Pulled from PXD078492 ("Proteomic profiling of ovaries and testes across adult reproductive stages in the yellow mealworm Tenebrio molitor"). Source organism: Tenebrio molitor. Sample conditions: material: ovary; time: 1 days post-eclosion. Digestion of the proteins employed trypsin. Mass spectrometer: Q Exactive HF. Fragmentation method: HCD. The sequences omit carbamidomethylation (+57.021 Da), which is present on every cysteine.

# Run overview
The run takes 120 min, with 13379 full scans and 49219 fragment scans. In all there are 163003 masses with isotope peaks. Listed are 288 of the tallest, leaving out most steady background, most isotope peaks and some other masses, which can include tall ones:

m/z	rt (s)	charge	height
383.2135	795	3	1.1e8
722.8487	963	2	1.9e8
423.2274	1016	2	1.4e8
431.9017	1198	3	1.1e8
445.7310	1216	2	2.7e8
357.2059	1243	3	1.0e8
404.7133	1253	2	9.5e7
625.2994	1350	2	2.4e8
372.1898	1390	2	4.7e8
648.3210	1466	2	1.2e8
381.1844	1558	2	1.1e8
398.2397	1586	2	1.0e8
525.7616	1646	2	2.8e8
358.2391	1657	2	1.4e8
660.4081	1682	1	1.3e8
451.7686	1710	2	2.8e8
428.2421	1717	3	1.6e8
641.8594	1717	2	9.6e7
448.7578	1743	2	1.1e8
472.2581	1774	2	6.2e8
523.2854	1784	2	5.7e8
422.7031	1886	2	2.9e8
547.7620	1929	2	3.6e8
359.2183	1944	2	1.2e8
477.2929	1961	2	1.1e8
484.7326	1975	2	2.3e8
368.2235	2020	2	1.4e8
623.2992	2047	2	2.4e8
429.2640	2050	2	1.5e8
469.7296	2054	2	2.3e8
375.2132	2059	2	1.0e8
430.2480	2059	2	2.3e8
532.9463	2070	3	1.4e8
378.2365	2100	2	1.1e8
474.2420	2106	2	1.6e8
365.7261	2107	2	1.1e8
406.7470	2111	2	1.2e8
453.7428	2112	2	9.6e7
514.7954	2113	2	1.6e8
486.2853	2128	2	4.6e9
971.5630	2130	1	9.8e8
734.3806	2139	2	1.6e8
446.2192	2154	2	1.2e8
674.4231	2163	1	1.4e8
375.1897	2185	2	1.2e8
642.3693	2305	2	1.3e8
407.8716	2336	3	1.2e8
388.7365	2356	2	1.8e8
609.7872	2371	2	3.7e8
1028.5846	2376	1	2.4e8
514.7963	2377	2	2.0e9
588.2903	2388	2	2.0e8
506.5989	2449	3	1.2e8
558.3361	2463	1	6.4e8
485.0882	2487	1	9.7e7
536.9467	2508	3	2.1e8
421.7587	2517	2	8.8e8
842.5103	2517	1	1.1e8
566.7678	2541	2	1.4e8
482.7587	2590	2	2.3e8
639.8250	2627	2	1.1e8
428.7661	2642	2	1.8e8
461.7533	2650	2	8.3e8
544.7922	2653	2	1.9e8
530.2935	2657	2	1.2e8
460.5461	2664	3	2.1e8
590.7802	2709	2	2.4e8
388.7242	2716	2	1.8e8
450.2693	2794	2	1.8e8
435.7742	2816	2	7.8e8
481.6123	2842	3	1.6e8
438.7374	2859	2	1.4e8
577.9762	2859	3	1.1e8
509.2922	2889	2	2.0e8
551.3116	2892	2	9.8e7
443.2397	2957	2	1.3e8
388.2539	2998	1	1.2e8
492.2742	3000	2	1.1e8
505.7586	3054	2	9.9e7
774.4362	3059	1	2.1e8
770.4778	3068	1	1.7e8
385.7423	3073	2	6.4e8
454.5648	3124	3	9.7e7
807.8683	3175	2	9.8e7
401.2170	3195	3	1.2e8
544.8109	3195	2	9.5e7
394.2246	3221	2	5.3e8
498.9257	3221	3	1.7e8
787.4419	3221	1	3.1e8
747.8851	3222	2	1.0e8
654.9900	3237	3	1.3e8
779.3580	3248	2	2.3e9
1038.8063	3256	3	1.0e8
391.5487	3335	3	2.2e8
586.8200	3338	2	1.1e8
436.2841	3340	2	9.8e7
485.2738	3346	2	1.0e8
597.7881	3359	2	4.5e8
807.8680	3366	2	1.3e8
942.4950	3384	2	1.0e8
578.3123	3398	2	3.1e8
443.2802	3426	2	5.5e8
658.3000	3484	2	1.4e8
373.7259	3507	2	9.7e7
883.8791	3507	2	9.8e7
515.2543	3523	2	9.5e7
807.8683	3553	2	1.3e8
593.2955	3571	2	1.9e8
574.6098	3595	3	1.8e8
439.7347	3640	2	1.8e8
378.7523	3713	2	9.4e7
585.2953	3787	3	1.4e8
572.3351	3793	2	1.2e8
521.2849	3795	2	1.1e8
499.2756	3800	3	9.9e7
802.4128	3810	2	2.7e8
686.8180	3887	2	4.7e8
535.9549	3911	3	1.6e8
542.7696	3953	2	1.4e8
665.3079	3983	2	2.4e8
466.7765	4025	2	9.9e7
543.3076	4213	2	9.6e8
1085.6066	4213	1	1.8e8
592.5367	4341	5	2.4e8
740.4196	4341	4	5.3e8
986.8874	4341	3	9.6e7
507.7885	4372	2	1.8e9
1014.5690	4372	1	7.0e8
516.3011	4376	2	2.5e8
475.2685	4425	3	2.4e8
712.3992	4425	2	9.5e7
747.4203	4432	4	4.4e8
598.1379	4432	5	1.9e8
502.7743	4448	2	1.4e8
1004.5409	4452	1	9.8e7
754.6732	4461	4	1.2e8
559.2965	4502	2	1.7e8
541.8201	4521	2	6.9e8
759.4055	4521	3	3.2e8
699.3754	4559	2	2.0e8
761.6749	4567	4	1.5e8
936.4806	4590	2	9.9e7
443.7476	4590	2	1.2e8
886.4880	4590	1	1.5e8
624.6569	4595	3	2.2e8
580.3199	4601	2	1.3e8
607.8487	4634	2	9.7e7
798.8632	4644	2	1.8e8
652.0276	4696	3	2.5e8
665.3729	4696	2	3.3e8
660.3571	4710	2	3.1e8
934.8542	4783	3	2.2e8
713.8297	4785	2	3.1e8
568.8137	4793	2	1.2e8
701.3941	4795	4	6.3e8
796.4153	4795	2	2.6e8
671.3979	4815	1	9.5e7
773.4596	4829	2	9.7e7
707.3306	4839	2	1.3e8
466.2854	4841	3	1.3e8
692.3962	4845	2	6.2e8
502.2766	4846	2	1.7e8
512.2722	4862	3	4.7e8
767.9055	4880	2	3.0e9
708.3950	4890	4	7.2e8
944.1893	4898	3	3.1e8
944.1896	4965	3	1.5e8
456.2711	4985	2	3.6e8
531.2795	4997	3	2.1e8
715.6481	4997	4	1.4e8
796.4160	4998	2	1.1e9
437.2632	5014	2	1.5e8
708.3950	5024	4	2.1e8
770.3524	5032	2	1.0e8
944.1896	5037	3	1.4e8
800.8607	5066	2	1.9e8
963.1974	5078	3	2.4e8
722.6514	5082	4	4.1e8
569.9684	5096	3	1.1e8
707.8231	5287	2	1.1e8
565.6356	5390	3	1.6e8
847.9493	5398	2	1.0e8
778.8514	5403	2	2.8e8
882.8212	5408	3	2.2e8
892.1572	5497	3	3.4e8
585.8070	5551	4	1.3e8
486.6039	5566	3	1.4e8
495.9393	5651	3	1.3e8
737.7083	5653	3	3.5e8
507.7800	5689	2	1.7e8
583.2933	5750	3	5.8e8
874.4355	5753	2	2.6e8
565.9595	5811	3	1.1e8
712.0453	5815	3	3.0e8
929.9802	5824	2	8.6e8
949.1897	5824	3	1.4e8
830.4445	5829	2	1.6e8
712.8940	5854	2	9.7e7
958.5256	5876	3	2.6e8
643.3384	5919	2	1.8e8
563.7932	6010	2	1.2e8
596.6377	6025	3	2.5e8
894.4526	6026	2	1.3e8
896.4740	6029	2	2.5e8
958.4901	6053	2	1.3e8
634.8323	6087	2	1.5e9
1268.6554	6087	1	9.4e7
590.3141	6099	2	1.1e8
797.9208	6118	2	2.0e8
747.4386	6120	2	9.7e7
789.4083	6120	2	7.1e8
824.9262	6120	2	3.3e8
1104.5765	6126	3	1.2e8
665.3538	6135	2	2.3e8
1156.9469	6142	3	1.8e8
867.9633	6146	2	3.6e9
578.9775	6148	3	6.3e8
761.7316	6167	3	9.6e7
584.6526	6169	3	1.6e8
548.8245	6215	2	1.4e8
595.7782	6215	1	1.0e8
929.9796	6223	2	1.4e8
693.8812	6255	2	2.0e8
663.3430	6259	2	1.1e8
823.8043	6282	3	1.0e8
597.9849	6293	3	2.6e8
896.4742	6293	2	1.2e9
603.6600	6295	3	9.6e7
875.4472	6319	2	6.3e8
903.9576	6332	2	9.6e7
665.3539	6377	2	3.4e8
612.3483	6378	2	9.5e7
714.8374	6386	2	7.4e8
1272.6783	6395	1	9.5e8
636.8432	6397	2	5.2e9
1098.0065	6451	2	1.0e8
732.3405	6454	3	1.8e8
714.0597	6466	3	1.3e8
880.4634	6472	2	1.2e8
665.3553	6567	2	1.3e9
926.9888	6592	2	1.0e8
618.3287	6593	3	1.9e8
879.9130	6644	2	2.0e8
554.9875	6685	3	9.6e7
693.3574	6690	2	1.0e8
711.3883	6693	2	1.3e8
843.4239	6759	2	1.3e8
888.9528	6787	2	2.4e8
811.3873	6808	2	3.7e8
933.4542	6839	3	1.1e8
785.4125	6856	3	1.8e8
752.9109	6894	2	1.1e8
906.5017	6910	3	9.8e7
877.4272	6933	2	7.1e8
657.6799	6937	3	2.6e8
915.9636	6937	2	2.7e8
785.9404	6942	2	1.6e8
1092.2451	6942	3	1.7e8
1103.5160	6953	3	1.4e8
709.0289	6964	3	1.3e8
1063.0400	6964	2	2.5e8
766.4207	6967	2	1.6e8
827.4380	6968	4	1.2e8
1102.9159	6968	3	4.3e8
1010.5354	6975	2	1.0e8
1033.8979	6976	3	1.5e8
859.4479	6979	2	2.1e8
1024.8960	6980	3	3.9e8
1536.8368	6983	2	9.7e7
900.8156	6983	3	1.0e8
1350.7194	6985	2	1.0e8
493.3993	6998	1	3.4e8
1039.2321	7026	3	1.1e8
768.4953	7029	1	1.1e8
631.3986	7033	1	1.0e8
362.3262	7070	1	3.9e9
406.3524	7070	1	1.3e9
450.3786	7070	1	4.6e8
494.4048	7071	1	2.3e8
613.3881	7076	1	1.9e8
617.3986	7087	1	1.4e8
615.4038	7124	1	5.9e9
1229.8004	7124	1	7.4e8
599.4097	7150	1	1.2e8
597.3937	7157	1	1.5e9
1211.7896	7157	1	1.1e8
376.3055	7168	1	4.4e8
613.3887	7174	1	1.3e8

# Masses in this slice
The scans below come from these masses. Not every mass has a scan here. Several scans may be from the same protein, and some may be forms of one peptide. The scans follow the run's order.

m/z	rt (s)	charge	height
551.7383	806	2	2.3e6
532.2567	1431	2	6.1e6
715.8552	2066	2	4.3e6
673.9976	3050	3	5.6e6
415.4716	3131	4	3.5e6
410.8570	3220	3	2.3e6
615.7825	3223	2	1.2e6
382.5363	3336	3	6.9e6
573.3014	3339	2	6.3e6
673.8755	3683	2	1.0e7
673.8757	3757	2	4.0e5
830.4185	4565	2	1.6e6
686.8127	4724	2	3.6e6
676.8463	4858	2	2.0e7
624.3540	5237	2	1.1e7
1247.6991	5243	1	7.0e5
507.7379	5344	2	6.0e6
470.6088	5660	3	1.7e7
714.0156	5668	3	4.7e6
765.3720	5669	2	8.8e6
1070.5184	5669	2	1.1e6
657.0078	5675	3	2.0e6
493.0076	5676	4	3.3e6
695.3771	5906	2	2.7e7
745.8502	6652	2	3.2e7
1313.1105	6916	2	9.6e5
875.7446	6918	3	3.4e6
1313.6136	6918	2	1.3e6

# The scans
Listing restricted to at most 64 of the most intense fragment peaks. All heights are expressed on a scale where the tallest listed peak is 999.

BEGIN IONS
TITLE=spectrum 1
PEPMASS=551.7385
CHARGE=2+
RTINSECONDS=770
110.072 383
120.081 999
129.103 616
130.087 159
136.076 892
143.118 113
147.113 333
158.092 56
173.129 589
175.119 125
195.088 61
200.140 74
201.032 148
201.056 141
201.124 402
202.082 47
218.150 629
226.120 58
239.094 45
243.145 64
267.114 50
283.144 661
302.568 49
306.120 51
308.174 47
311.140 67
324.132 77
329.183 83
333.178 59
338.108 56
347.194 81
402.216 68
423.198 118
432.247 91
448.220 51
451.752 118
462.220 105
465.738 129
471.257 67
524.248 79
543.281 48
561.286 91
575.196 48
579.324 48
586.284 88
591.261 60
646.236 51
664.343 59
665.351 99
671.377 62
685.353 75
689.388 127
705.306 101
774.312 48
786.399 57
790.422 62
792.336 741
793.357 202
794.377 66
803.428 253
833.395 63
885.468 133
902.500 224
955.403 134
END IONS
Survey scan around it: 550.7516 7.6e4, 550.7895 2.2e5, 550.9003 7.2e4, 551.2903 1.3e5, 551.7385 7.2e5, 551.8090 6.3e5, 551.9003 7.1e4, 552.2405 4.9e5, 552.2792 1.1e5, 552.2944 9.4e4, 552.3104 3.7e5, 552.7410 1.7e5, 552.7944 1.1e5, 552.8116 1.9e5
Possible peptides: {"FYSNEDEAK": 0.99}
Protein: Elongation factor 1-gamma (GEV33_012805, A0A8J6H906)
Fragment ions:
120.08	imm(F)
136.08	imm(Y)
792.34	y(7)+
283.14	a(2)+
218.15	y(2)+
129.10	y(1)-H2O+
201.12	y(2)-NH3+
147.11	y(1)+
130.09	y(1)-NH3+
955.40	y(8)+
462.22	y(4)+
705.31	y(6)+
329.18	y(3)-H2O+
347.19	y(3)+
200.14	y(2)-H2O+
311.14	b(2)+
591.26	y(5)+
202.08	SN internal
Likely also present: SLVNKEVDAK, 2+, precursor 551.81. Ions: y(3)+ 333.18, y(4)+ 432.25, y(5)+ 561.29, b(6)+ 671.38, y(6)+ 689.39, y(7)+ 803.43, b(8)+ 885.47, y(8)+ 902.50

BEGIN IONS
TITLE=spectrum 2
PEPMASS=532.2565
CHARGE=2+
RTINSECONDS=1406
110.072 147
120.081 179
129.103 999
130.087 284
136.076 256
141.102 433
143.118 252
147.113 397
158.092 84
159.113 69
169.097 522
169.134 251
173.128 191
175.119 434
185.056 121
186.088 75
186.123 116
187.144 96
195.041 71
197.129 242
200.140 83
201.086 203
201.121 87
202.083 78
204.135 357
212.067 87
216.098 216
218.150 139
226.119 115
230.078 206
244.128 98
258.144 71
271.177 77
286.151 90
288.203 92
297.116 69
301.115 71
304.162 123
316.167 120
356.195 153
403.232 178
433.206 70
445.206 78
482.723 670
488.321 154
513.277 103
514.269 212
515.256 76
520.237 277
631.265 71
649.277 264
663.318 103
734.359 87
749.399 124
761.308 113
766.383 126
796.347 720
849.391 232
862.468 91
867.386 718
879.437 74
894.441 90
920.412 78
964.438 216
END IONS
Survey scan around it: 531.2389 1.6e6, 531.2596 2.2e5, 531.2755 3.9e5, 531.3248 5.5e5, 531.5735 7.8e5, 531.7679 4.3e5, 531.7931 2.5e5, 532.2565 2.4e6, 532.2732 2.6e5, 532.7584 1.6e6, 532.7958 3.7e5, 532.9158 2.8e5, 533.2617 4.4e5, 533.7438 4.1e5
Possible peptides: {"VPAFESNDGK": 0.99}
Protein: Elongation factor 1-gamma (GEV33_012805, A0A8J6H906)
Fragment ions:
129.10	y(1)-H2O+
796.35	y(7)+
867.39	y(8)+
482.72	y(9)++
147.11	y(1)+
204.14	y(2)+
130.09	y(1)-NH3+
520.24	y(5)+
649.28	y(6)+
169.13	a(2)+
197.13	b(2)+
964.44	y(9)+
120.08	imm(F)
316.17	PAF internal
186.12	y(2)-H2O+
445.21	PAFE internal
631.27	y(6)-H2O+
433.21	y(4)+
Likely also present: DNAQDKADAMEGQAK, 3+, precursor 531.24. Ions: y(2)+ 218.15, b(2)+ 230.08, b(3)+ 301.12, y(4)+ 403.23, y(6)+ 663.32, y(9)+ 920.41

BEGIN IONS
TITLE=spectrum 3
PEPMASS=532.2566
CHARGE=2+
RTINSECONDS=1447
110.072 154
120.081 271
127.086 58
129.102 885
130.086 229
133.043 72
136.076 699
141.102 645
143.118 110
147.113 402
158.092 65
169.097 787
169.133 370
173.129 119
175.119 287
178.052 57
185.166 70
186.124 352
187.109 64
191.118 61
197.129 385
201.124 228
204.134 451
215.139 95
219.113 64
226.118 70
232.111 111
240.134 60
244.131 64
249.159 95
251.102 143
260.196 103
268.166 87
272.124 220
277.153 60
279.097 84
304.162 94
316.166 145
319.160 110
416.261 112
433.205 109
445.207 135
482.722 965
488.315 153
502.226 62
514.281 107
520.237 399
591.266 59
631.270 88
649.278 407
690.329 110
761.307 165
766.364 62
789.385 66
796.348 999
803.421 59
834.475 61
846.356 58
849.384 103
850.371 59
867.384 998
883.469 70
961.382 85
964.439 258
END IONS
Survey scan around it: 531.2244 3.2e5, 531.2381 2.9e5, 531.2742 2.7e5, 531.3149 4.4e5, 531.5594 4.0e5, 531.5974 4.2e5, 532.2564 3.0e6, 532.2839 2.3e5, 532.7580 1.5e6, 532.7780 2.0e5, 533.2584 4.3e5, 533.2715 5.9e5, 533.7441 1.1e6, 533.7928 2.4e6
Same precursor as scan 2. Shared peaks include that scan's y(2)+, y(4)+, y(5)+, y(6)+, y(7)+, y(8)+, y(9)+ and y(9)++.
Possible peptides: {"VPAFESNDGK": 0.99}
Protein: Elongation factor 1-gamma (GEV33_012805, A0A8J6H906)
Fragment ions:
796.35	y(7)+
867.38	y(8)+
482.72	y(9)++
129.10	y(1)-H2O+
169.10	PA internal
141.10	PA-CO internal
204.13	y(2)+
649.28	y(6)+
147.11	y(1)+
520.24	y(5)+
197.13	b(2)+
169.13	a(2)+
186.12	y(2)-H2O+
120.08	imm(F)
964.44	y(9)+
130.09	y(1)-NH3+
316.17	PAF internal
445.21	PAFE internal
319.16	y(3)+
433.21	y(4)+
631.27	y(6)-H2O+
268.17	b(3)+
219.11	AF internal
187.11	y(2)-NH3+
502.23	y(5)-H2O+
191.12	AF-CO internal

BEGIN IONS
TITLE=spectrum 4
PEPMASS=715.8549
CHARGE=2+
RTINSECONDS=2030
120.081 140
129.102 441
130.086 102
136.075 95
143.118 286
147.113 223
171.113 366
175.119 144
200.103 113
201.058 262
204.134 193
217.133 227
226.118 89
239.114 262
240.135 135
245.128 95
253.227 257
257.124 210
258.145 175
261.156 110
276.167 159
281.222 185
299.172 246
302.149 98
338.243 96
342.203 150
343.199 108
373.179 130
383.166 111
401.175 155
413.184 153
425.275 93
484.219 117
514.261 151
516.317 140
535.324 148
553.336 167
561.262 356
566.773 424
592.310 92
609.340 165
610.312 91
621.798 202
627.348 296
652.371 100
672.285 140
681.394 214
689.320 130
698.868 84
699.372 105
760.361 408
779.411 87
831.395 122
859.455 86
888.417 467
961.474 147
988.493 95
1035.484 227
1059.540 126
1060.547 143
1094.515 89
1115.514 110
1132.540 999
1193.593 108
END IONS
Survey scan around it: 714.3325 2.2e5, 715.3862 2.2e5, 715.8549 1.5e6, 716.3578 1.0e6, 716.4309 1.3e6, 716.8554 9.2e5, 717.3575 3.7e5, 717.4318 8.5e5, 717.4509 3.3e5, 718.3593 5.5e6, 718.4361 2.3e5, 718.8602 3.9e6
Possible peptides: {"VAQPFGAAQGGNEGK": 0.99}
Protein: Elongation factor 1-gamma (GEV33_012805, A0A8J6H906)
Fragment ions:
1132.54	y(12)+
888.42	y(10)+
129.10	y(1)-H2O+
566.77	y(12)++
760.36	y(8)+
171.11	b(2)+
561.26	y(6)+
143.12	a(2)+
299.17	b(3)+
217.13	PF-CO internal
1035.48	y(11)+
147.11	y(1)+
257.12	AQG internal
621.80	y(13)-H2O++
204.13	y(2)+
120.08	imm(F)
689.32	y(7)+
831.40	y(9)+
200.10	AQ internal
1115.51	y(12)-NH3+
130.09	y(1)-NH3+
302.15	PFG internal
245.13	PF internal
226.12	QP internal

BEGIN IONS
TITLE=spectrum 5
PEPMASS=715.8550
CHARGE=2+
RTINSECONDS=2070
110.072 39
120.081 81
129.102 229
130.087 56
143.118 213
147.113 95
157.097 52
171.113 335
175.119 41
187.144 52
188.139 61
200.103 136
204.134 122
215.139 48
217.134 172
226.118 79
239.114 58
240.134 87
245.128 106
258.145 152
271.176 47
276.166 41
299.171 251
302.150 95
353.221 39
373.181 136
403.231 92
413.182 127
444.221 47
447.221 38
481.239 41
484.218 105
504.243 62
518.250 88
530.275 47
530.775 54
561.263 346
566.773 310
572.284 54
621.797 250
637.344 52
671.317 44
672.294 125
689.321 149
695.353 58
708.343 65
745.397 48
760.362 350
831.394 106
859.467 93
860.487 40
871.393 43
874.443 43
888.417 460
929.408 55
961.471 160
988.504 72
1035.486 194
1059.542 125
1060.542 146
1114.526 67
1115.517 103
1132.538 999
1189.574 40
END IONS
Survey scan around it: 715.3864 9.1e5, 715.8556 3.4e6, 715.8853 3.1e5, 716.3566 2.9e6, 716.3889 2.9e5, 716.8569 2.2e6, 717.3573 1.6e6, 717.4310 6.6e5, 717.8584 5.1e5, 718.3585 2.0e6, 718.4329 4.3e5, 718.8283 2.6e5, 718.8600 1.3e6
The same precursor as scan 4. Shared peaks include that scan's y(6)+, y(7)+, y(8)+, y(9)+, y(10)+, y(11)+, y(12)+ and y(12)++.
Possible peptides: {"VAQPFGAAQGGNEGK": 0.99}
Protein: Elongation factor 1-gamma (GEV33_012805, A0A8J6H906)
Fragment ions:
1132.54	y(12)+
888.42	y(10)+
760.36	y(8)+
561.26	y(6)+
171.11	b(2)+
566.77	y(12)++
299.17	b(3)+
621.80	y(13)-H2O++
129.10	y(1)-H2O+
143.12	a(2)+
1035.49	y(11)+
217.13	PF-CO internal
689.32	y(7)+
200.10	AQ internal
672.29	y(7)-NH3+
204.13	y(2)+
831.39	y(9)+
245.13	PF internal
1115.52	y(12)-NH3+
147.11	y(1)+
302.15	PFG internal
518.25	y(11)++
120.08	imm(F)
226.12	QP internal
1114.53	y(12)-H2O+
504.24	y(5)+
130.09	y(1)-NH3+
572.28	PFGAAQ internal
271.18	a(3)+
444.22	AQPF internal
671.32	y(7)-H2O+
871.39	y(10)-NH3+
447.22	y(4)+

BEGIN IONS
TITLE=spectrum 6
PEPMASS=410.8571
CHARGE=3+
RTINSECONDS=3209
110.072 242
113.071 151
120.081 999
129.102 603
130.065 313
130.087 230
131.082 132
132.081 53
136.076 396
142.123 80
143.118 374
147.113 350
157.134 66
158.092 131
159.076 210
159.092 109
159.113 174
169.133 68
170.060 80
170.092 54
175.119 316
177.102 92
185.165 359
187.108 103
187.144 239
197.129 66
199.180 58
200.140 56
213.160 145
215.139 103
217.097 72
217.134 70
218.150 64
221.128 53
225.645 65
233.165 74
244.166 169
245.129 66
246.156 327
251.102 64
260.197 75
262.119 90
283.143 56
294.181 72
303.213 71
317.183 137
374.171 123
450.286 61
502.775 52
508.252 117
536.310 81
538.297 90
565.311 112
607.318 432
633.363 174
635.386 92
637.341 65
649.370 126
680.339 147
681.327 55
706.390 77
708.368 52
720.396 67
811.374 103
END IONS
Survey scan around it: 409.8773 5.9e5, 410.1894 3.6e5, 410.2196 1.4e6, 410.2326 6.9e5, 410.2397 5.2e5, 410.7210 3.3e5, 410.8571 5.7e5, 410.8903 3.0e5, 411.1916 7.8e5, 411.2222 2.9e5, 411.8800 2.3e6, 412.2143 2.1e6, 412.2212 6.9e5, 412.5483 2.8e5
Possible peptides: {"GTFNMDDFKR": 0.99}
Protein: Elongation factor 1-gamma (GEV33_012805, A0A8J6H906)
Fragment ions:
120.08	imm(F)
175.12	y(1)+
159.08	b(2)+
680.34	y(5)+
131.08	a(2)+
158.09	y(1)-NH3+
565.31	y(4)+
811.37	y(6)+
303.21	y(2)+
217.13	y(3)-NH3++
225.65	y(3)++
450.29	y(3)+

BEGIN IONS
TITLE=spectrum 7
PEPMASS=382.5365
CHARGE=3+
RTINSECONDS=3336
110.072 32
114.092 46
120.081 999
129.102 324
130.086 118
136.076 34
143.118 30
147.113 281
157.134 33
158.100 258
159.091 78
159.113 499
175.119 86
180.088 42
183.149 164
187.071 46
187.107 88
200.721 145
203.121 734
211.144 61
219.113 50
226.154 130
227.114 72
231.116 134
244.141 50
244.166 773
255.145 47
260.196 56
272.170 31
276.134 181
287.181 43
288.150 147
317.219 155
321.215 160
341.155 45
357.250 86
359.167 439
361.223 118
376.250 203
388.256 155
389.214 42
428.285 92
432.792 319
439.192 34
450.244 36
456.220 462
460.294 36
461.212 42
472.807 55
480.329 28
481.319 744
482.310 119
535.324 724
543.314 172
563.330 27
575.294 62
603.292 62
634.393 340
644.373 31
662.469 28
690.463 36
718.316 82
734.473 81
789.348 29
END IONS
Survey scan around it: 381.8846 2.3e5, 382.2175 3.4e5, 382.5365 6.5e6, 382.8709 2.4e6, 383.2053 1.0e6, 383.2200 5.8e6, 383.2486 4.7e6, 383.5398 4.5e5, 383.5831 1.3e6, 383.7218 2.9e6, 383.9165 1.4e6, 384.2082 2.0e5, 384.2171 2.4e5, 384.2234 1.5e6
Possible peptides: {"SRDPFDALPK": 0.99}
Protein: Elongation factor 1-gamma (GEV33_012805, A0A8J6H906)
Fragment ions:
120.08	imm(F)
244.17	y(2)+
456.22	b(4)+
359.17	b(3)+
129.10	y(1)-H2O+
147.11	y(1)+
543.31	y(5)+
226.15	y(2)-H2O+
130.09	y(1)-NH3+
428.29	y(4)+
357.25	y(3)+
718.32	b(6)+
227.11	b(2)-NH3+
603.29	b(5)+
575.29	a(5)+
244.14	b(2)+
341.16	b(3)-H2O+
180.09	b(3)++
439.19	b(4)-NH3+
789.35	b(7)+

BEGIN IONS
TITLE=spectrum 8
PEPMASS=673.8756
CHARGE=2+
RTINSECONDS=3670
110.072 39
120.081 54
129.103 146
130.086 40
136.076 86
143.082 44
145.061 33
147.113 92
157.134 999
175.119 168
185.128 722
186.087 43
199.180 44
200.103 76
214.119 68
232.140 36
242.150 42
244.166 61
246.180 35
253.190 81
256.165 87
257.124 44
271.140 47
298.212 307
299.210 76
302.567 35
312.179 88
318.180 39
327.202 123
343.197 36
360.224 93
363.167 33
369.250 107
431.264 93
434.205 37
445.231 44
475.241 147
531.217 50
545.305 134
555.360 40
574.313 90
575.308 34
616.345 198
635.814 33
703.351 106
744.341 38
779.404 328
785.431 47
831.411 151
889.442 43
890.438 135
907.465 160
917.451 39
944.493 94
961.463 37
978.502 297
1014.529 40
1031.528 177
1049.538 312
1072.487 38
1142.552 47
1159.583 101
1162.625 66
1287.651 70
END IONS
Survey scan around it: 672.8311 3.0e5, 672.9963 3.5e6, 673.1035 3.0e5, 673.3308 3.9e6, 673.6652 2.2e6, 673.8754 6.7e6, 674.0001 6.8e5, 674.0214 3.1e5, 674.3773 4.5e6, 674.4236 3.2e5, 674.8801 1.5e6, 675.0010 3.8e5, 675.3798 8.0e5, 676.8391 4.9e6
Possible peptides: {"ALIAAQYANANVK": 0.99}
Protein: Elongation factor 1-gamma (GEV33_012805, A0A8J6H906)
Fragment ions:
157.13	a(2)+
185.13	b(2)+
779.40	y(7)+
1049.54	y(10)+
298.21	b(3)+
978.50	y(9)+
616.35	y(6)+
907.47	y(8)+
129.10	y(1)-H2O+
890.44	y(8)-NH3+
545.31	y(5)+
369.25	b(4)+
431.26	y(4)+
360.22	y(3)+
147.11	y(1)+
256.17	IAA internal
136.08	imm(Y)
200.10	AQ internal
214.12	NV internal
1162.63	y(11)+
271.14	AAQ internal
257.12	ANA internal
143.08	AA internal
186.09	AN internal
130.09	y(1)-NH3+
434.21	AAQY internal
343.20	y(3)-NH3+
246.18	y(2)+
363.17	AQY internal
Likely also present: AIGSGSEGAQQSLQEVYHR, 3+, precursor 673.00. Ions: y(1)+ 175.12, b(3)+ 242.15, y(2)+ 312.18, y(3)+ 475.24, y(4)+ 574.31, y(5)+ 703.35, y(6)+ 831.41, y(7)+ 944.49, y(8)+ 1031.53, y(9)+ 1159.58, y(10)+ 1287.65

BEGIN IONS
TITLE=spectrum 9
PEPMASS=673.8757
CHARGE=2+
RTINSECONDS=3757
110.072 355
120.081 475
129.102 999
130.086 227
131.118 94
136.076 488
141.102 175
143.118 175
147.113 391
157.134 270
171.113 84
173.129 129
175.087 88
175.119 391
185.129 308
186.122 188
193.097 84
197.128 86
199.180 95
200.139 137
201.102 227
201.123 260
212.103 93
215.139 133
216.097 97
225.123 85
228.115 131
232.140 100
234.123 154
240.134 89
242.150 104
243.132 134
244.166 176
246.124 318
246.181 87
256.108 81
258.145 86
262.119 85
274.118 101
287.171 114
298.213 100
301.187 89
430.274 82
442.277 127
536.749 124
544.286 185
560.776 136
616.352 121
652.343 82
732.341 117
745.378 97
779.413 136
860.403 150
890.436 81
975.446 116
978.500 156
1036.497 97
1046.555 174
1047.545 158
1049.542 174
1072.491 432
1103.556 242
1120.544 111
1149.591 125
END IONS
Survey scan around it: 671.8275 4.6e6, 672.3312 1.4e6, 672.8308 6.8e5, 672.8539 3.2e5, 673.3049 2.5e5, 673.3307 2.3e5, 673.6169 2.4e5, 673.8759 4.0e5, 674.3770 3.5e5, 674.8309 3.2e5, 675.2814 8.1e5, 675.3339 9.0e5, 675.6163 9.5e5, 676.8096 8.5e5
Same precursor as scan 8. Shared peaks include that scan's b(2)+, b(3)+, y(1)+, y(2)+, y(7)+, y(9)+ and y(10)+.
Possible peptides: {"ALIAAQYANANVK": 0.99}
Protein: Elongation factor 1-gamma (GEV33_012805, A0A8J6H906)
Fragment ions:
129.10	y(1)-H2O+
136.08	imm(Y)
147.11	y(1)+
185.13	b(2)+
157.13	a(2)+
130.09	y(1)-NH3+
1049.54	y(10)+
978.50	y(9)+
779.41	y(7)+
298.21	b(3)+
246.18	y(2)+
890.44	y(8)-NH3+

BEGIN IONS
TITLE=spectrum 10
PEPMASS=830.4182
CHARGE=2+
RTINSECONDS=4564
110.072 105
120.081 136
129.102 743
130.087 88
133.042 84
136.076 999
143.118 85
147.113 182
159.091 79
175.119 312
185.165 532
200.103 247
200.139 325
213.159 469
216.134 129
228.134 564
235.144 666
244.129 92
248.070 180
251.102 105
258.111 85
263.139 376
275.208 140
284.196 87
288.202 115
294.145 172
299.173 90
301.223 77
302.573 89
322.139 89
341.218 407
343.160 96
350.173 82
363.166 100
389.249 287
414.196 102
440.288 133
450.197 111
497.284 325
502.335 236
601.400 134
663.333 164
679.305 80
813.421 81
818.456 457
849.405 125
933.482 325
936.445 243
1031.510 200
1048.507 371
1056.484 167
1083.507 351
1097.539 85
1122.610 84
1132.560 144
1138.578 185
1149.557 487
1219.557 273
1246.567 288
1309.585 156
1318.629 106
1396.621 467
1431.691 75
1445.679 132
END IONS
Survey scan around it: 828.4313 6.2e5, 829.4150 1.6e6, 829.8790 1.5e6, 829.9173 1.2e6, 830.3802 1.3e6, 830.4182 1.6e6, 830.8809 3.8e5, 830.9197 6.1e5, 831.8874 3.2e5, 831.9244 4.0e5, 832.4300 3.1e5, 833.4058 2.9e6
Possible peptides: {"LVAQYFSWSGEDKK isolated at M+2": 0.99}
Protein: Elongation factor 1-gamma (GEV33_012805, A0A8J6H906)
Fragment ions:
136.08	imm(Y)
129.10	y(1)-H2O+
185.17	a(2)+
213.16	b(2)+
1083.51	y(9)+
1246.57	y(10)+
936.45	y(8)+
147.11	y(1)+
663.33	y(6)+
275.21	y(2)+
120.08	imm(F)
1445.68	y(12)+
849.41	y(7)+
363.17	AQY internal
299.17	VAQ internal
130.09	y(1)-NH3+
284.20	b(3)+
679.31	y(11)-NH3++
159.09	imm(W)

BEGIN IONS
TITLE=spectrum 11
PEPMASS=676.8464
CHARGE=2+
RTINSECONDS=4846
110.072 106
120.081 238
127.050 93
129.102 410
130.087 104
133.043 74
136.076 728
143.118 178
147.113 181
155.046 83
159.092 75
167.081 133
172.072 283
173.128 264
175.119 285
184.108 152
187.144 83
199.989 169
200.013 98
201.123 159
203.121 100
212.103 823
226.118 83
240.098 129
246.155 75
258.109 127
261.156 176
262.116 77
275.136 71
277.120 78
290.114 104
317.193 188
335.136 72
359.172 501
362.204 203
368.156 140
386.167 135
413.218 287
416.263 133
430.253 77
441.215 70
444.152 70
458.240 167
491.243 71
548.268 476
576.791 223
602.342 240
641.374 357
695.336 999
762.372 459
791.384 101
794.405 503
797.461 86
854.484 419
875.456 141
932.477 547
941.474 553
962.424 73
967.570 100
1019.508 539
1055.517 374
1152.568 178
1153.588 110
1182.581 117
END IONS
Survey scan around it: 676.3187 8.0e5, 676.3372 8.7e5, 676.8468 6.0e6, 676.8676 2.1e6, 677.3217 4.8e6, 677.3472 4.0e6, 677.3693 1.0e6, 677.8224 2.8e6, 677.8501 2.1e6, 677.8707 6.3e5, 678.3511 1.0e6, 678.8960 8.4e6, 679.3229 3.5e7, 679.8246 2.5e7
Possible peptides: {"LSPNFVFGETNK": 0.99}
Protein: Elongation factor 1-gamma (GEV33_012805, A0A8J6H906)
Fragment ions:
695.34	y(6)+
941.47	y(8)+
794.41	y(7)+
359.17	PNF internal
548.27	y(5)+
129.10	y(1)-H2O+
1055.52	y(9)+
173.13	a(2)+
120.08	imm(F)
576.79	y(10)++
362.20	y(3)+
147.11	y(1)+
1152.57	y(10)+
261.16	y(2)+
458.24	PNFV internal
201.12	b(2)+
130.09	y(1)-NH3+
491.24	y(4)+

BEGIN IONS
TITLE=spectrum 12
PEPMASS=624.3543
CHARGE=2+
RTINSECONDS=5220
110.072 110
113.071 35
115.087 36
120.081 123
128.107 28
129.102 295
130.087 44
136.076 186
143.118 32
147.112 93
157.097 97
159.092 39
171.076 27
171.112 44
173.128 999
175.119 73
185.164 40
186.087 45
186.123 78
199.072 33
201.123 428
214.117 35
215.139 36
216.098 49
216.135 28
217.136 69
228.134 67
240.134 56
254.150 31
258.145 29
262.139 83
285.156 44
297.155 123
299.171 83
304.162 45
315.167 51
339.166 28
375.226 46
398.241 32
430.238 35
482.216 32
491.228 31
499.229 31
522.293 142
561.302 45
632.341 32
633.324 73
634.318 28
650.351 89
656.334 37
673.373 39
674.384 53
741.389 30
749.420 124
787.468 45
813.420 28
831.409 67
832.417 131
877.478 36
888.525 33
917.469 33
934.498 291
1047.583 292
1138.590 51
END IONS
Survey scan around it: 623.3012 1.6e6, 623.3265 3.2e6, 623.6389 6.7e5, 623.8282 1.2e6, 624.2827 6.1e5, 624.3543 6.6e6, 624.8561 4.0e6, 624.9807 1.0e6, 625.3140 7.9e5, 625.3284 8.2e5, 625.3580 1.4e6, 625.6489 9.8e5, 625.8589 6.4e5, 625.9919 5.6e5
Possible peptides: {"TVLGQVQFLDK": 0.99}
Protein: Elongation factor 1-gamma (GEV33_012805, A0A8J6H906)
Fragment ions:
173.13	a(2)+
201.12	b(2)+
129.10	y(1)-H2O+
1047.58	y(9)+
934.50	y(8)+
522.29	y(4)+
749.42	y(6)+
120.08	imm(F)
147.11	y(1)+
650.35	y(5)+
262.14	y(2)+
299.17	LGQ internal
633.32	y(5)-NH3+
228.13	QV internal
375.23	y(3)+
186.09	GQ internal
171.11	LG internal
130.09	y(1)-NH3+
285.16	GQV internal
877.48	y(7)+
430.24	y(7)-H2O++
917.47	y(8)-NH3+
143.12	LG-CO internal
398.24	VLGQ internal
632.34	y(5)-H2O+

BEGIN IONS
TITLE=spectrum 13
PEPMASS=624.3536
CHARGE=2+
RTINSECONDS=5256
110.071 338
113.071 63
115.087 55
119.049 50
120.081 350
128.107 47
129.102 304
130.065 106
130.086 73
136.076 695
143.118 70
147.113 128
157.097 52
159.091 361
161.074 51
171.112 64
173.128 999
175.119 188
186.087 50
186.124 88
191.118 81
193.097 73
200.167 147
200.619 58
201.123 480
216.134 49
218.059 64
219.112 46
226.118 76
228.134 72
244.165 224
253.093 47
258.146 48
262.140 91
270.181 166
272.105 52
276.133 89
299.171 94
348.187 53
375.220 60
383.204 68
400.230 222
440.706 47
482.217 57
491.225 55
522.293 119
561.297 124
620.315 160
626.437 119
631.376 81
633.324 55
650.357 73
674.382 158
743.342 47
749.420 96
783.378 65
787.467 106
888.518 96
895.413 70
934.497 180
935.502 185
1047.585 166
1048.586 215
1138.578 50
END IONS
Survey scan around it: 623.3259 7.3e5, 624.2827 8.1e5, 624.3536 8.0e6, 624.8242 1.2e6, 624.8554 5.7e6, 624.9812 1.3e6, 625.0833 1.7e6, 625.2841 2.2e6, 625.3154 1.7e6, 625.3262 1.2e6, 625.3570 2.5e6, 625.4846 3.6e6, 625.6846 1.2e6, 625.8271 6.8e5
Same precursor as scan 12. Recurring here: that scan's y(1)+, y(2)+, y(3)+, y(4)+, y(5)+, y(6)+, y(8)+ and y(9)+.
Possible peptides: {"TVLGQVQFLDK": 0.99}
Protein: Elongation factor 1-gamma (GEV33_012805, A0A8J6H906)
Fragment ions:
173.13	a(2)+
201.12	b(2)+
120.08	imm(F)
129.10	y(1)-H2O+
1048.59	y(9)+ M+1
935.50	y(8)+ M+1
934.50	y(8)+
270.18	VLG internal
1047.59	y(9)+
147.11	y(1)+
522.29	y(4)+
749.42	y(6)+
299.17	LGQ internal
262.14	y(2)+
650.36	y(5)+
130.09	y(1)-NH3+
375.22	y(3)+
633.32	y(5)-NH3+
Likely also present: AFGVHDQSHSFQFHHDQFWYGYPQR, 5+, precursor 625.08. Ions: y(1)+ 175.12, b(2)+ 219.11, b(3)+ 276.13, y(3)+ 400.23, y(5)+ 620.32, y(6)+ 783.38

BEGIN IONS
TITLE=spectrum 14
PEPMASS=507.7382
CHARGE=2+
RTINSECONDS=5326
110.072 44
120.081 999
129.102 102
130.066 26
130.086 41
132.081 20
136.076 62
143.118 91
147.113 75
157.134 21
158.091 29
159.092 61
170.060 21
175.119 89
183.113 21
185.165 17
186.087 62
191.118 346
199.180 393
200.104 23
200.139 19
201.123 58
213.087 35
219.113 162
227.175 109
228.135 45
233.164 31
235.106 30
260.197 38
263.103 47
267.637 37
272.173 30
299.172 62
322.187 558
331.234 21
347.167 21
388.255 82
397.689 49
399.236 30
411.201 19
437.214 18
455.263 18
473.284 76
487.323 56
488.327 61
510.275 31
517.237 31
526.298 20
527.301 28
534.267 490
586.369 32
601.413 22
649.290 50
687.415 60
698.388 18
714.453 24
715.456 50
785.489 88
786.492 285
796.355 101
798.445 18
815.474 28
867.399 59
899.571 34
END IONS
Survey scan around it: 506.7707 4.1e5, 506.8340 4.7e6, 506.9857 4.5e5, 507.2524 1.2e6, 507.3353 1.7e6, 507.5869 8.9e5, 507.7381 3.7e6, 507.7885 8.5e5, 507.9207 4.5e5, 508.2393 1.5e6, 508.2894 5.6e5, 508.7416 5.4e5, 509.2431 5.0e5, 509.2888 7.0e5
Possible peptides: {"FAFDPDFR": 0.99}
Protein: Elongation factor 1-gamma (GEV33_012805, A0A8J6H906)
Fragment ions:
120.08	imm(F)
322.19	y(2)+
534.27	y(4)+
191.12	a(2)+
219.11	b(2)+
796.36	y(6)+
175.12	y(1)+
867.40	y(7)+
649.29	y(5)+
263.10	FD internal
267.64	y(4)++
213.09	DP internal
517.24	y(4)-NH3+
235.11	FD-CO internal
158.09	y(1)-NH3+
437.21	y(3)+

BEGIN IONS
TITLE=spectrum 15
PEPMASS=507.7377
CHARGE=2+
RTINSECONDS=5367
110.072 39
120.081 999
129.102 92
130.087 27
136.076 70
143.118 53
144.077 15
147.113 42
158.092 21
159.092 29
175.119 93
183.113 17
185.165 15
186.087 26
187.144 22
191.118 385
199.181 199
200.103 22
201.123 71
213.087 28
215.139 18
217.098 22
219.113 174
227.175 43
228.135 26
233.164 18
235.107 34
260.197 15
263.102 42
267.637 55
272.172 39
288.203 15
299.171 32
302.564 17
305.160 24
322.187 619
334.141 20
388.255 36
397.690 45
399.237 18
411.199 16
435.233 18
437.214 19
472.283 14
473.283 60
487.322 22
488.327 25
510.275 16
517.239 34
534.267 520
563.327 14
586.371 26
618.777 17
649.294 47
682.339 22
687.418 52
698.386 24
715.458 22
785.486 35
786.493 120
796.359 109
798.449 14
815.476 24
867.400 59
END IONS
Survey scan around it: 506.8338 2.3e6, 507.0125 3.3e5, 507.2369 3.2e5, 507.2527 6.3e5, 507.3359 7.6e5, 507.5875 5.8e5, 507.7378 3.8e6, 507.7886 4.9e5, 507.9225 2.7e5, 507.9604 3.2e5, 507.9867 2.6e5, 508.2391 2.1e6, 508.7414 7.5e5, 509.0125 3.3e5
Same precursor as scan 14. The peaks in common include that scan's y(1)+, y(2)+, y(3)+, y(4)+, y(4)++, y(5)+, y(6)+ and y(7)+.
Possible peptides: {"FAFDPDFR": 0.99}
Protein: Elongation factor 1-gamma (GEV33_012805, A0A8J6H906)
Fragment ions:
120.08	imm(F)
322.19	y(2)+
534.27	y(4)+
191.12	a(2)+
219.11	b(2)+
796.36	y(6)+
175.12	y(1)+
867.40	y(7)+
267.64	y(4)++
649.29	y(5)+
263.10	FD internal
517.24	y(4)-NH3+
235.11	FD-CO internal
213.09	DP internal
305.16	y(2)-NH3+
158.09	y(1)-NH3+
334.14	AFD internal
437.21	y(3)+

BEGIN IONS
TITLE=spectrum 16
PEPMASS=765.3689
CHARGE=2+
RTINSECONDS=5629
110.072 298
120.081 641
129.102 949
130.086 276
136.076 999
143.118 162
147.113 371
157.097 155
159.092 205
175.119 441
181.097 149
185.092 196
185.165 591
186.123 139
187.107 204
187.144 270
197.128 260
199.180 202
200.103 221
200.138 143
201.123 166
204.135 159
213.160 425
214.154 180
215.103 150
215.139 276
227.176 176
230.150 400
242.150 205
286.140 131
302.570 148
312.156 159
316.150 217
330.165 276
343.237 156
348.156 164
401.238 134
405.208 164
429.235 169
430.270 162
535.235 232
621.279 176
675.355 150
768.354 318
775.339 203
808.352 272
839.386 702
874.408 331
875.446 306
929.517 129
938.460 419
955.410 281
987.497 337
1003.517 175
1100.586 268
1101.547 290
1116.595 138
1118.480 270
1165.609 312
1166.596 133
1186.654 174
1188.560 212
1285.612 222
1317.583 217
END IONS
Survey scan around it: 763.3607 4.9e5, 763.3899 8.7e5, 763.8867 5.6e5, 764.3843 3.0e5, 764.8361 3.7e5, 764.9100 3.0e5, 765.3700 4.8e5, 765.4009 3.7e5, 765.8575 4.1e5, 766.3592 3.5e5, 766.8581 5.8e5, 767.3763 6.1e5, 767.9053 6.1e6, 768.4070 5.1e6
Possible peptides: {"LVAQYFSWSGEDK": 0.99}
Protein: Elongation factor 1-gamma (GEV33_012805, A0A8J6H906)
Fragment ions:
136.08	imm(Y)
129.10	y(1)-H2O+
120.08	imm(F)
185.17	a(2)+
213.16	b(2)+
147.11	y(1)+
955.41	y(8)+
130.09	y(1)-NH3+
808.35	y(7)+
1118.48	y(9)+
535.24	y(5)+
1317.58	y(11)+
159.09	imm(W)

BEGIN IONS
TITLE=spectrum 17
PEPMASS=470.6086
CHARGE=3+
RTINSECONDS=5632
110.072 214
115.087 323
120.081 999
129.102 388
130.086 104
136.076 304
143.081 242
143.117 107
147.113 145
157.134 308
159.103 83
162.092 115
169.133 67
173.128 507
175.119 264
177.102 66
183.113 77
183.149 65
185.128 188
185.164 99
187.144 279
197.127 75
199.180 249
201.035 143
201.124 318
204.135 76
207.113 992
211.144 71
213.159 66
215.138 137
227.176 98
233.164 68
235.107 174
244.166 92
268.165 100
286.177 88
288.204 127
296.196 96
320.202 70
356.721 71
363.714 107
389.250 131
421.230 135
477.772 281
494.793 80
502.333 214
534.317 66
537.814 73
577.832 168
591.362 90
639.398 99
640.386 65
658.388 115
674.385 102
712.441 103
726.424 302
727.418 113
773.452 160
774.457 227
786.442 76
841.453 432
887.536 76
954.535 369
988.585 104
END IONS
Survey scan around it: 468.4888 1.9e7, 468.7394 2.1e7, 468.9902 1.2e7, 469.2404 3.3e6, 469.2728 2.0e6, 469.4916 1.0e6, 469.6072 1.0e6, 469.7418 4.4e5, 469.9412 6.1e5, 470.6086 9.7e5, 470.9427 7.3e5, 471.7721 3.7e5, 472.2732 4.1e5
Possible peptides: {"AALSILDSHLLTR": 0.99}
Protein: Elongation factor 1-gamma (GEV33_012805, A0A8J6H906)
Fragment ions:
841.45	y(7)+
954.54	y(8)+
115.09	a(2)+
726.42	y(6)+
477.77	y(8)++
175.12	y(1)+
143.08	b(2)+
502.33	y(4)+
110.07	imm(H)
577.83	y(10)++
421.23	y(7)++
389.25	y(3)+
363.71	y(6)++
639.40	y(5)+
320.20	y(5)++
534.32	y(9)++

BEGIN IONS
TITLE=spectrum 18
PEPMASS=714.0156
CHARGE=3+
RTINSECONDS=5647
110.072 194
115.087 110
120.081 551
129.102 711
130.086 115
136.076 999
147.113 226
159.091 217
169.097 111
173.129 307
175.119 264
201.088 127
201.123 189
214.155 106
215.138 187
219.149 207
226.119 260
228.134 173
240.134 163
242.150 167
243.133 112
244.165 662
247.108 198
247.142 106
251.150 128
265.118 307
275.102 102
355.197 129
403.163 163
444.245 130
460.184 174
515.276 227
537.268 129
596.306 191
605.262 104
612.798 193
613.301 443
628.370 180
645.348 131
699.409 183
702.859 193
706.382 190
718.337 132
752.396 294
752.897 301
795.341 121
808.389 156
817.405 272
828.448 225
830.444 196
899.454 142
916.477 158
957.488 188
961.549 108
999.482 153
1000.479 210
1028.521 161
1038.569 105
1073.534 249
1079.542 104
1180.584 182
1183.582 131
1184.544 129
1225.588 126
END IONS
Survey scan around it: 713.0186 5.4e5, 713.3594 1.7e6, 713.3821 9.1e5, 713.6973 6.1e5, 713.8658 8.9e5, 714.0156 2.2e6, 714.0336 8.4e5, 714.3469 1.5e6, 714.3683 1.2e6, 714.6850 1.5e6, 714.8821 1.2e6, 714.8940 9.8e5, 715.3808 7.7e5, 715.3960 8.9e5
Possible peptides: {"EKEPAEELDAAEEALAAEPK": 0.90}
Protein: Elongation factor 1-gamma (GEV33_012805, A0A8J6H906)
Fragment ions:
129.10	y(1)-H2O+
244.17	y(2)+
515.28	y(5)+
147.11	y(1)+
828.45	y(8)+
957.49	y(9)+
699.41	y(7)+
628.37	y(6)+
240.13	b(2)-H2O+
1028.52	y(10)+
444.25	y(4)+
355.20	y(3)-H2O+
537.27	b(5)-H2O+
795.34	b(7)-H2O+
130.09	y(1)-NH3+
Likely also present: FVTYVVLDEADR, 2+, precursor 713.87. Ions: y(1)+ 175.12, b(2)+ 247.14, y(6)+ 718.34, y(7)+ 817.41, y(8)+ 916.48, y(9)+ 1079.54, y(10)+ 1180.58

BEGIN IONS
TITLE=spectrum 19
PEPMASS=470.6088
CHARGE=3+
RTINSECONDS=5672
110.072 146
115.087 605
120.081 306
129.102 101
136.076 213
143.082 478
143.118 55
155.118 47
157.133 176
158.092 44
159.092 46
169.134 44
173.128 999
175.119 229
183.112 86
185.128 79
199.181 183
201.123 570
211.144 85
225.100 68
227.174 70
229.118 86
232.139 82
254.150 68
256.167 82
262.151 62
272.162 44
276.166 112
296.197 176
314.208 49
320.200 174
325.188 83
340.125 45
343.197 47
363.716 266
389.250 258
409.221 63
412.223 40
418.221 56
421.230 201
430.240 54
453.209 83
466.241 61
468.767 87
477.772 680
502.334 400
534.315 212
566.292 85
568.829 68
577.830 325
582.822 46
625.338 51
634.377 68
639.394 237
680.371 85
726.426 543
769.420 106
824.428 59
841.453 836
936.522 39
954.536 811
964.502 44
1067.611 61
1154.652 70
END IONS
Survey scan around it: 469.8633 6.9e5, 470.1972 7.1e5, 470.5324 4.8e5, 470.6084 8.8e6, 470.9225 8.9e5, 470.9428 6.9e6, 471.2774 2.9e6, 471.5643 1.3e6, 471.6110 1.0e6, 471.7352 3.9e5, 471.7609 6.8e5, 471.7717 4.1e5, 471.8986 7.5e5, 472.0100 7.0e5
Same precursor as scan 17. Recurring here: that scan's y(6)+, y(6)++, y(7)+, y(7)++, y(8)+, y(8)++, y(9)++ and y(10)++.
Possible peptides: {"AALSILDSHLLTR": 0.99}
Protein: Elongation factor 1-gamma (GEV33_012805, A0A8J6H906)
Fragment ions:
173.13	LS-CO internal
841.45	y(7)+
954.54	y(8)+
477.77	y(8)++
115.09	a(2)+
201.12	LS internal
726.43	y(6)+
143.08	b(2)+
502.33	y(4)+
577.83	y(10)++
363.72	y(6)++
389.25	y(3)+
639.39	y(5)+
175.12	y(1)+
534.32	y(9)++
421.23	y(7)++
199.18	IL-CO internal
296.20	LSI-H2O internal
157.13	AL-CO internal
320.20	y(5)++
110.07	imm(H)
276.17	y(2)+
468.77	y(8)-H2O++
183.11	LS-H2O internal
229.12	LD internal
453.21	LDSH internal
325.19	b(4)-H2O+
256.17	b(3)+
185.13	AL internal
1154.65	y(10)+
227.17	IL internal
634.38	y(11)++
568.83	y(10)-H2O++
254.15	ALS-H2O internal
225.10	SH internal
1067.61	y(9)+
824.43	y(7)-NH3+
314.21	LSI internal
343.20	b(4)+
340.13	DSH internal
158.09	y(1)-NH3+
272.16	ALS internal
412.22	y(7)-H2O++
936.52	y(8)-H2O+

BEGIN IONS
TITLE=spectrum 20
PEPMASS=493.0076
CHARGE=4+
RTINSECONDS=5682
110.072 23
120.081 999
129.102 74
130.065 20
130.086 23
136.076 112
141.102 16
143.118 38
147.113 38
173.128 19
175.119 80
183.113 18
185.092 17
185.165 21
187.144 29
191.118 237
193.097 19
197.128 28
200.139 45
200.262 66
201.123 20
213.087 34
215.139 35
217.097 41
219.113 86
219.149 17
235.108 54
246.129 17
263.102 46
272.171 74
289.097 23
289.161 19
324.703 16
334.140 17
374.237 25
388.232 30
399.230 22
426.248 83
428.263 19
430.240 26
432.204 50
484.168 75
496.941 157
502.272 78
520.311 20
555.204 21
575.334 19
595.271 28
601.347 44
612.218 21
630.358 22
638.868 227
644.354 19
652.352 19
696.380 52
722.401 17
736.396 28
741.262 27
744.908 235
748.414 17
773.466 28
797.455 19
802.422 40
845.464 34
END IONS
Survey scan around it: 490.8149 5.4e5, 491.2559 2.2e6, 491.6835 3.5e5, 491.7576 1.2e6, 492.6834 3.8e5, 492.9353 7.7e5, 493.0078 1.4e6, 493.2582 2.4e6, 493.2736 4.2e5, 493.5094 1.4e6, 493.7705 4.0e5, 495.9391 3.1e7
Relative to scan 14, the neutral mass is about 954.54 Da heavier. Shared peaks include scan 14's b(2)+ and y(1)+. Shifted by that mass, divided by the ion's charge: that scan's y(4)++ to 744.91 (y(12)++ here).
Possible peptides: {"FAFDPDFRKPFVNVNR": 0.99}
Protein: Elongation factor 1-gamma (GEV33_012805, A0A8J6H906)
Fragment ions:
120.08	imm(F)
191.12	a(2)+
744.91	y(12)++
638.87	y(10)++
496.94	y(12)+++
219.11	b(2)+
426.25	y(10)+++
175.12	y(1)+
502.27	y(4)+
235.11	FD-CO internal
696.38	y(11)++
263.10	FD internal
601.35	y(5)+
802.42	y(13)++
213.09	DP internal
845.46	y(7)+
388.23	y(3)+
736.40	y(12)-NH3++
630.36	y(10)-NH3++
644.35	PDFRK internal
289.16	y(2)+
748.41	y(6)+
185.09	DP-CO internal
334.14	AFD internal

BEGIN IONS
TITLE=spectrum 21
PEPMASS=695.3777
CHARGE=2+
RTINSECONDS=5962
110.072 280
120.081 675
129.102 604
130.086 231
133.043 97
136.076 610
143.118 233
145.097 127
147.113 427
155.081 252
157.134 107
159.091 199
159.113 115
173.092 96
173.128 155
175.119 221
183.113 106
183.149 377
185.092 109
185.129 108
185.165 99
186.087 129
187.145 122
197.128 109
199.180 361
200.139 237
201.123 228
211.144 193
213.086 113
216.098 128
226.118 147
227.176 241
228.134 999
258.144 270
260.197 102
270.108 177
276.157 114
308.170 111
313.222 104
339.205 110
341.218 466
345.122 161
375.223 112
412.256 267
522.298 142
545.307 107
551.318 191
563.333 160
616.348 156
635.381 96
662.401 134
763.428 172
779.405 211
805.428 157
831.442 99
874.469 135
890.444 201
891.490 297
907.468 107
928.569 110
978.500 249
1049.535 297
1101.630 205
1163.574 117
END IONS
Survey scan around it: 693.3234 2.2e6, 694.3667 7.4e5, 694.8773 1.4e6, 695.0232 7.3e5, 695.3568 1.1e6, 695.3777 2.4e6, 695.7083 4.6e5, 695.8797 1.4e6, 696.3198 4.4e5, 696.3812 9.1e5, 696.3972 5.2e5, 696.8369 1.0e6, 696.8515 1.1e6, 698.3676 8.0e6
Against scan 9, the neutral mass is about 43.00 Da heavier. The peaks in common include that scan's y(1)+, y(7)+, y(9)+ and y(10)+. Shifted by that mass: scan 9's b(2)+ to 228.13, b(3)+ to 341.22.
Possible peptides: {"(carb)-ALIAAQYANANVK": 0.85}
Protein: Elongation factor 1-gamma (GEV33_012805, A0A8J6H906)
Fragment ions:
228.13	b(2)+
136.08	imm(Y)
129.10	y(1)-H2O+
341.22	b(3)+
147.11	y(1)+
1049.54	y(10)+
412.26	b(4)+
978.50	y(9)+
200.14	a(2)+
130.09	y(1)-NH3+
779.41	y(7)+
890.44	y(8)-NH3+
616.35	y(6)+
907.47	y(8)+
545.31	y(5)+
313.22	a(3)+

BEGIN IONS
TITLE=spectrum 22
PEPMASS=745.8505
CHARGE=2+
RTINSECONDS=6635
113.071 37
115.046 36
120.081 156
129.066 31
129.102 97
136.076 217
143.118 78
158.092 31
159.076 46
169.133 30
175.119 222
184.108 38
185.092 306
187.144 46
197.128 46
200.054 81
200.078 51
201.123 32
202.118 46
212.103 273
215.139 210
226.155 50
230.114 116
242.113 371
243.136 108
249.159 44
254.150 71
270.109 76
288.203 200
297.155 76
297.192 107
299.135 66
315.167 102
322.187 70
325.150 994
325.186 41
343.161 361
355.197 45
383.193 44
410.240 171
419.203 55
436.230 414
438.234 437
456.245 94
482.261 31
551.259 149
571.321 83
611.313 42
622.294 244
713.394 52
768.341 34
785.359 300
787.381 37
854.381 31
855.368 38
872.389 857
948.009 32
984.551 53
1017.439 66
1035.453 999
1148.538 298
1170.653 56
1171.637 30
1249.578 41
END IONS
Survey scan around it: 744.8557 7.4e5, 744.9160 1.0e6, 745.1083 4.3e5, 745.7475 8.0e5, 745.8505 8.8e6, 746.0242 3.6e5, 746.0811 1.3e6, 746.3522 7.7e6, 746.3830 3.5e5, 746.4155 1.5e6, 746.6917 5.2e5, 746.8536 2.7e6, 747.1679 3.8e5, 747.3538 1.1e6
Possible peptides: {"(ac)-AAGTLYSYADNFR": 0.99}
Protein: Elongation factor 1-gamma (GEV33_012805, A0A8J6H906)
Fragment ions:
1035.45	y(8)+
325.15	b(4)-H2O+
872.39	y(7)+
438.23	b(5)-H2O+
436.23	y(3)+
242.11	b(3)+
343.16	b(4)+
185.09	b(2)+
785.36	y(6)+
1148.54	y(9)+
212.10	AGT-H2O internal
622.29	y(5)+
175.12	y(1)+
136.08	imm(Y)
215.14	TL internal
120.08	imm(F)
551.26	y(4)+
230.11	AGT internal
315.17	a(4)+
456.25	b(5)+
322.19	y(2)+
1017.44	y(8)-H2O+
419.20	y(3)-NH3+
159.08	GT internal
187.14	TL-CO internal
197.13	TL-H2O internal
1249.58	y(10)+
855.37	y(7)-NH3+
854.38	y(7)-H2O+
158.09	y(1)-NH3+
129.07	AG internal

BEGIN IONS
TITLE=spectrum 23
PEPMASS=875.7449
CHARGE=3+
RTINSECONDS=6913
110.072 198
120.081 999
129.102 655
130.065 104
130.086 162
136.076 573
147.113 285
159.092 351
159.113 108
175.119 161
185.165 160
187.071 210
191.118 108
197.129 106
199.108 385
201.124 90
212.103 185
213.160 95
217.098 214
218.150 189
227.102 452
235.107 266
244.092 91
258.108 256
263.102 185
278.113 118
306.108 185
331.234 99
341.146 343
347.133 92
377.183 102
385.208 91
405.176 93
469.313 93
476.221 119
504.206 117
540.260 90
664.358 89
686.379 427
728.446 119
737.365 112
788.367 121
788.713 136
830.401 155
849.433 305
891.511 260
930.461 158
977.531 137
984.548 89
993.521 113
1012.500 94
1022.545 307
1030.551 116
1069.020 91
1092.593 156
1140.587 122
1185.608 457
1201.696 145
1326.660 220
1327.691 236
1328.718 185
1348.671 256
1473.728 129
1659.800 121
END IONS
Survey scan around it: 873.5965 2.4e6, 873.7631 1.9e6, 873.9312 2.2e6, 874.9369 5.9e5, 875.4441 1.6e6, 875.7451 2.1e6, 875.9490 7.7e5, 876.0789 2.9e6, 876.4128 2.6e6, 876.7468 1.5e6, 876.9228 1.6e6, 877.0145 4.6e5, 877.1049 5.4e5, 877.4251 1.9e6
Possible peptides: {"FDPENYSIWFGEYKYPEELAK": 0.99}
Protein: Elongation factor 1-gamma (GEV33_012805, A0A8J6H906)
Fragment ions:
120.08	imm(F)
129.10	y(1)-H2O+
136.08	imm(Y)
686.38	y(6)+
159.09	imm(W)
341.15	PEN internal
849.43	y(7)+
147.11	y(1)+
235.11	a(2)+
1326.66	y(11)+
218.15	y(2)+
263.10	b(2)+
130.09	y(1)-NH3+
930.46	y(15)++
830.40	y(13)++
977.53	y(8)+
1473.73	y(12)+
1140.59	y(9)+
1659.80	y(13)+
504.21	PENY internal
737.37	y(12)++
331.23	y(3)+
1069.02	y(17)++
201.12	y(2)-NH3+

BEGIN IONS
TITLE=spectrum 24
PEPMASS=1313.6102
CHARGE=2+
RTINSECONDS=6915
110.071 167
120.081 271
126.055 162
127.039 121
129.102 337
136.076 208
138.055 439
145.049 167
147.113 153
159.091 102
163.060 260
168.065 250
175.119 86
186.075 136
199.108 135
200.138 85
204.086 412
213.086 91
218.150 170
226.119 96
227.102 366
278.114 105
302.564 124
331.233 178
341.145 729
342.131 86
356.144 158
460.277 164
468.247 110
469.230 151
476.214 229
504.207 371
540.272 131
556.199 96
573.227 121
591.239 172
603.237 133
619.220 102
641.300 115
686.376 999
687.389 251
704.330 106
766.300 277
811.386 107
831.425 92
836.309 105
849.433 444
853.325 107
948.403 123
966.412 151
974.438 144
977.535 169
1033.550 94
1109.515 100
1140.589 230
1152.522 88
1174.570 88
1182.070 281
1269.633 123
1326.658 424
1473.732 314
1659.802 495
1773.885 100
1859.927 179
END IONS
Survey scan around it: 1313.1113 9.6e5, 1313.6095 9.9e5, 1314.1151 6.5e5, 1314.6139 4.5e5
Possible peptides: {"FDPENYSIWFGEYKYPEELAK isolated at M+1": 0.99}
Protein: Elongation factor 1-gamma (GEV33_012805, A0A8J6H906)
Fragment ions:
686.38	y(6)+
341.15	PEN internal
1659.80	y(13)+
849.43	y(7)+
1326.66	y(11)+
504.21	PENY internal
227.10	PE internal
129.10	y(1)-H2O+
1473.73	y(12)+
1182.07	y(19)++
766.30	b(6)+
120.08	imm(F)
1140.59	y(9)+
136.08	imm(Y)
1859.93	y(15)+
331.23	y(3)+
591.24	PENYS internal
218.15	y(2)+
977.54	y(8)+
460.28	y(4)+
356.14	PEE internal
147.11	y(1)+
469.23	PEEL internal
966.41	b(8)+
199.11	PE-CO internal
603.24	b(5)+
948.40	b(8)-H2O+
1269.63	y(10)+
853.33	b(7)+
836.31	b(7)-NH3+
278.11	NY internal
159.09	imm(W)
831.43	y(7)-H2O+
213.09	DP internal
1152.52	b(9)+
342.13	DPE internal
200.14	y(2)-H2O+

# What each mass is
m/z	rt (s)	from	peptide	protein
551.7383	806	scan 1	FYSNEDEAK	Elongation factor 1-gamma (A0A8J6H906)
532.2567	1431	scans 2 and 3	VPAFESNDGK	Elongation factor 1-gamma (A0A8J6H906)
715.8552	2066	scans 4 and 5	VAQPFGAAQGGNEGK	Elongation factor 1-gamma (A0A8J6H906)
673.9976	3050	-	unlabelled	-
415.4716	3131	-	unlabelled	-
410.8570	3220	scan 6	GTFNMDDFKR	Elongation factor 1-gamma (A0A8J6H906)
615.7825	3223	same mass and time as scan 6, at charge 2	GTFNMDDFKR	Elongation factor 1-gamma (A0A8J6H906)
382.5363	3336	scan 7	SRDPFDALPK	Elongation factor 1-gamma (A0A8J6H906)
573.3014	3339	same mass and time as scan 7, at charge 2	SRDPFDALPK	Elongation factor 1-gamma (A0A8J6H906)
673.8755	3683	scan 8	ALIAAQYANANVK	Elongation factor 1-gamma (A0A8J6H906)
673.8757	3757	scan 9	ALIAAQYANANVK	Elongation factor 1-gamma (A0A8J6H906)
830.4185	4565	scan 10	LVAQYFSWSGEDKK isolated at M+2	Elongation factor 1-gamma (A0A8J6H906)
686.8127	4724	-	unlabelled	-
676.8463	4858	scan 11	LSPNFVFGETNK	Elongation factor 1-gamma (A0A8J6H906)
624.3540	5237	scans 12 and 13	TVLGQVQFLDK	Elongation factor 1-gamma (A0A8J6H906)
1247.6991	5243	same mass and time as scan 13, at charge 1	TVLGQVQFLDK	Elongation factor 1-gamma (A0A8J6H906)
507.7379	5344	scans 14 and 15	FAFDPDFR	Elongation factor 1-gamma (A0A8J6H906)
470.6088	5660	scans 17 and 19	AALSILDSHLLTR	Elongation factor 1-gamma (A0A8J6H906)
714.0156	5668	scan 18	EKEPAEELDAAEEALAAEPK	Elongation factor 1-gamma (A0A8J6H906)
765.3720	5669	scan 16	LVAQYFSWSGEDK	Elongation factor 1-gamma (A0A8J6H906)
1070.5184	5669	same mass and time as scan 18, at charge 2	EKEPAEELDAAEEALAAEPK	Elongation factor 1-gamma (A0A8J6H906)
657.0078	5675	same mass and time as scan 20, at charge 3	FAFDPDFRKPFVNVNR	Elongation factor 1-gamma (A0A8J6H906)
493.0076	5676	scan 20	FAFDPDFRKPFVNVNR	Elongation factor 1-gamma (A0A8J6H906)
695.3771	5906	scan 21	(carb)-ALIAAQYANANVK	Elongation factor 1-gamma (A0A8J6H906)
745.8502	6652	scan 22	(ac)-AAGTLYSYADNFR	Elongation factor 1-gamma (A0A8J6H906)
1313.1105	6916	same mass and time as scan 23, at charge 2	FDPENYSIWFGEYKYPEELAK	Elongation factor 1-gamma (A0A8J6H906)
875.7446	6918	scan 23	FDPENYSIWFGEYKYPEELAK	Elongation factor 1-gamma (A0A8J6H906)
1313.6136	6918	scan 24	FDPENYSIWFGEYKYPEELAK isolated at M+1	Elongation factor 1-gamma (A0A8J6H906)

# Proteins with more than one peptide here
- Scans 1, 2, 3, 4, 5, 6, 7, 8, 9, 10, 11, 12, 13, 14, 15, 16, 17, 18, 19, 20, 21, 22, 23 and 24: 16 peptides of Elongation factor 1-gamma (GEV33_012805, A0A8J6H906). These scans cover residues 2-14, 18-42, 55-64, 137-149, 174-189, 202-227, 254-302, 311-331 and 409-422 of its 433 residues.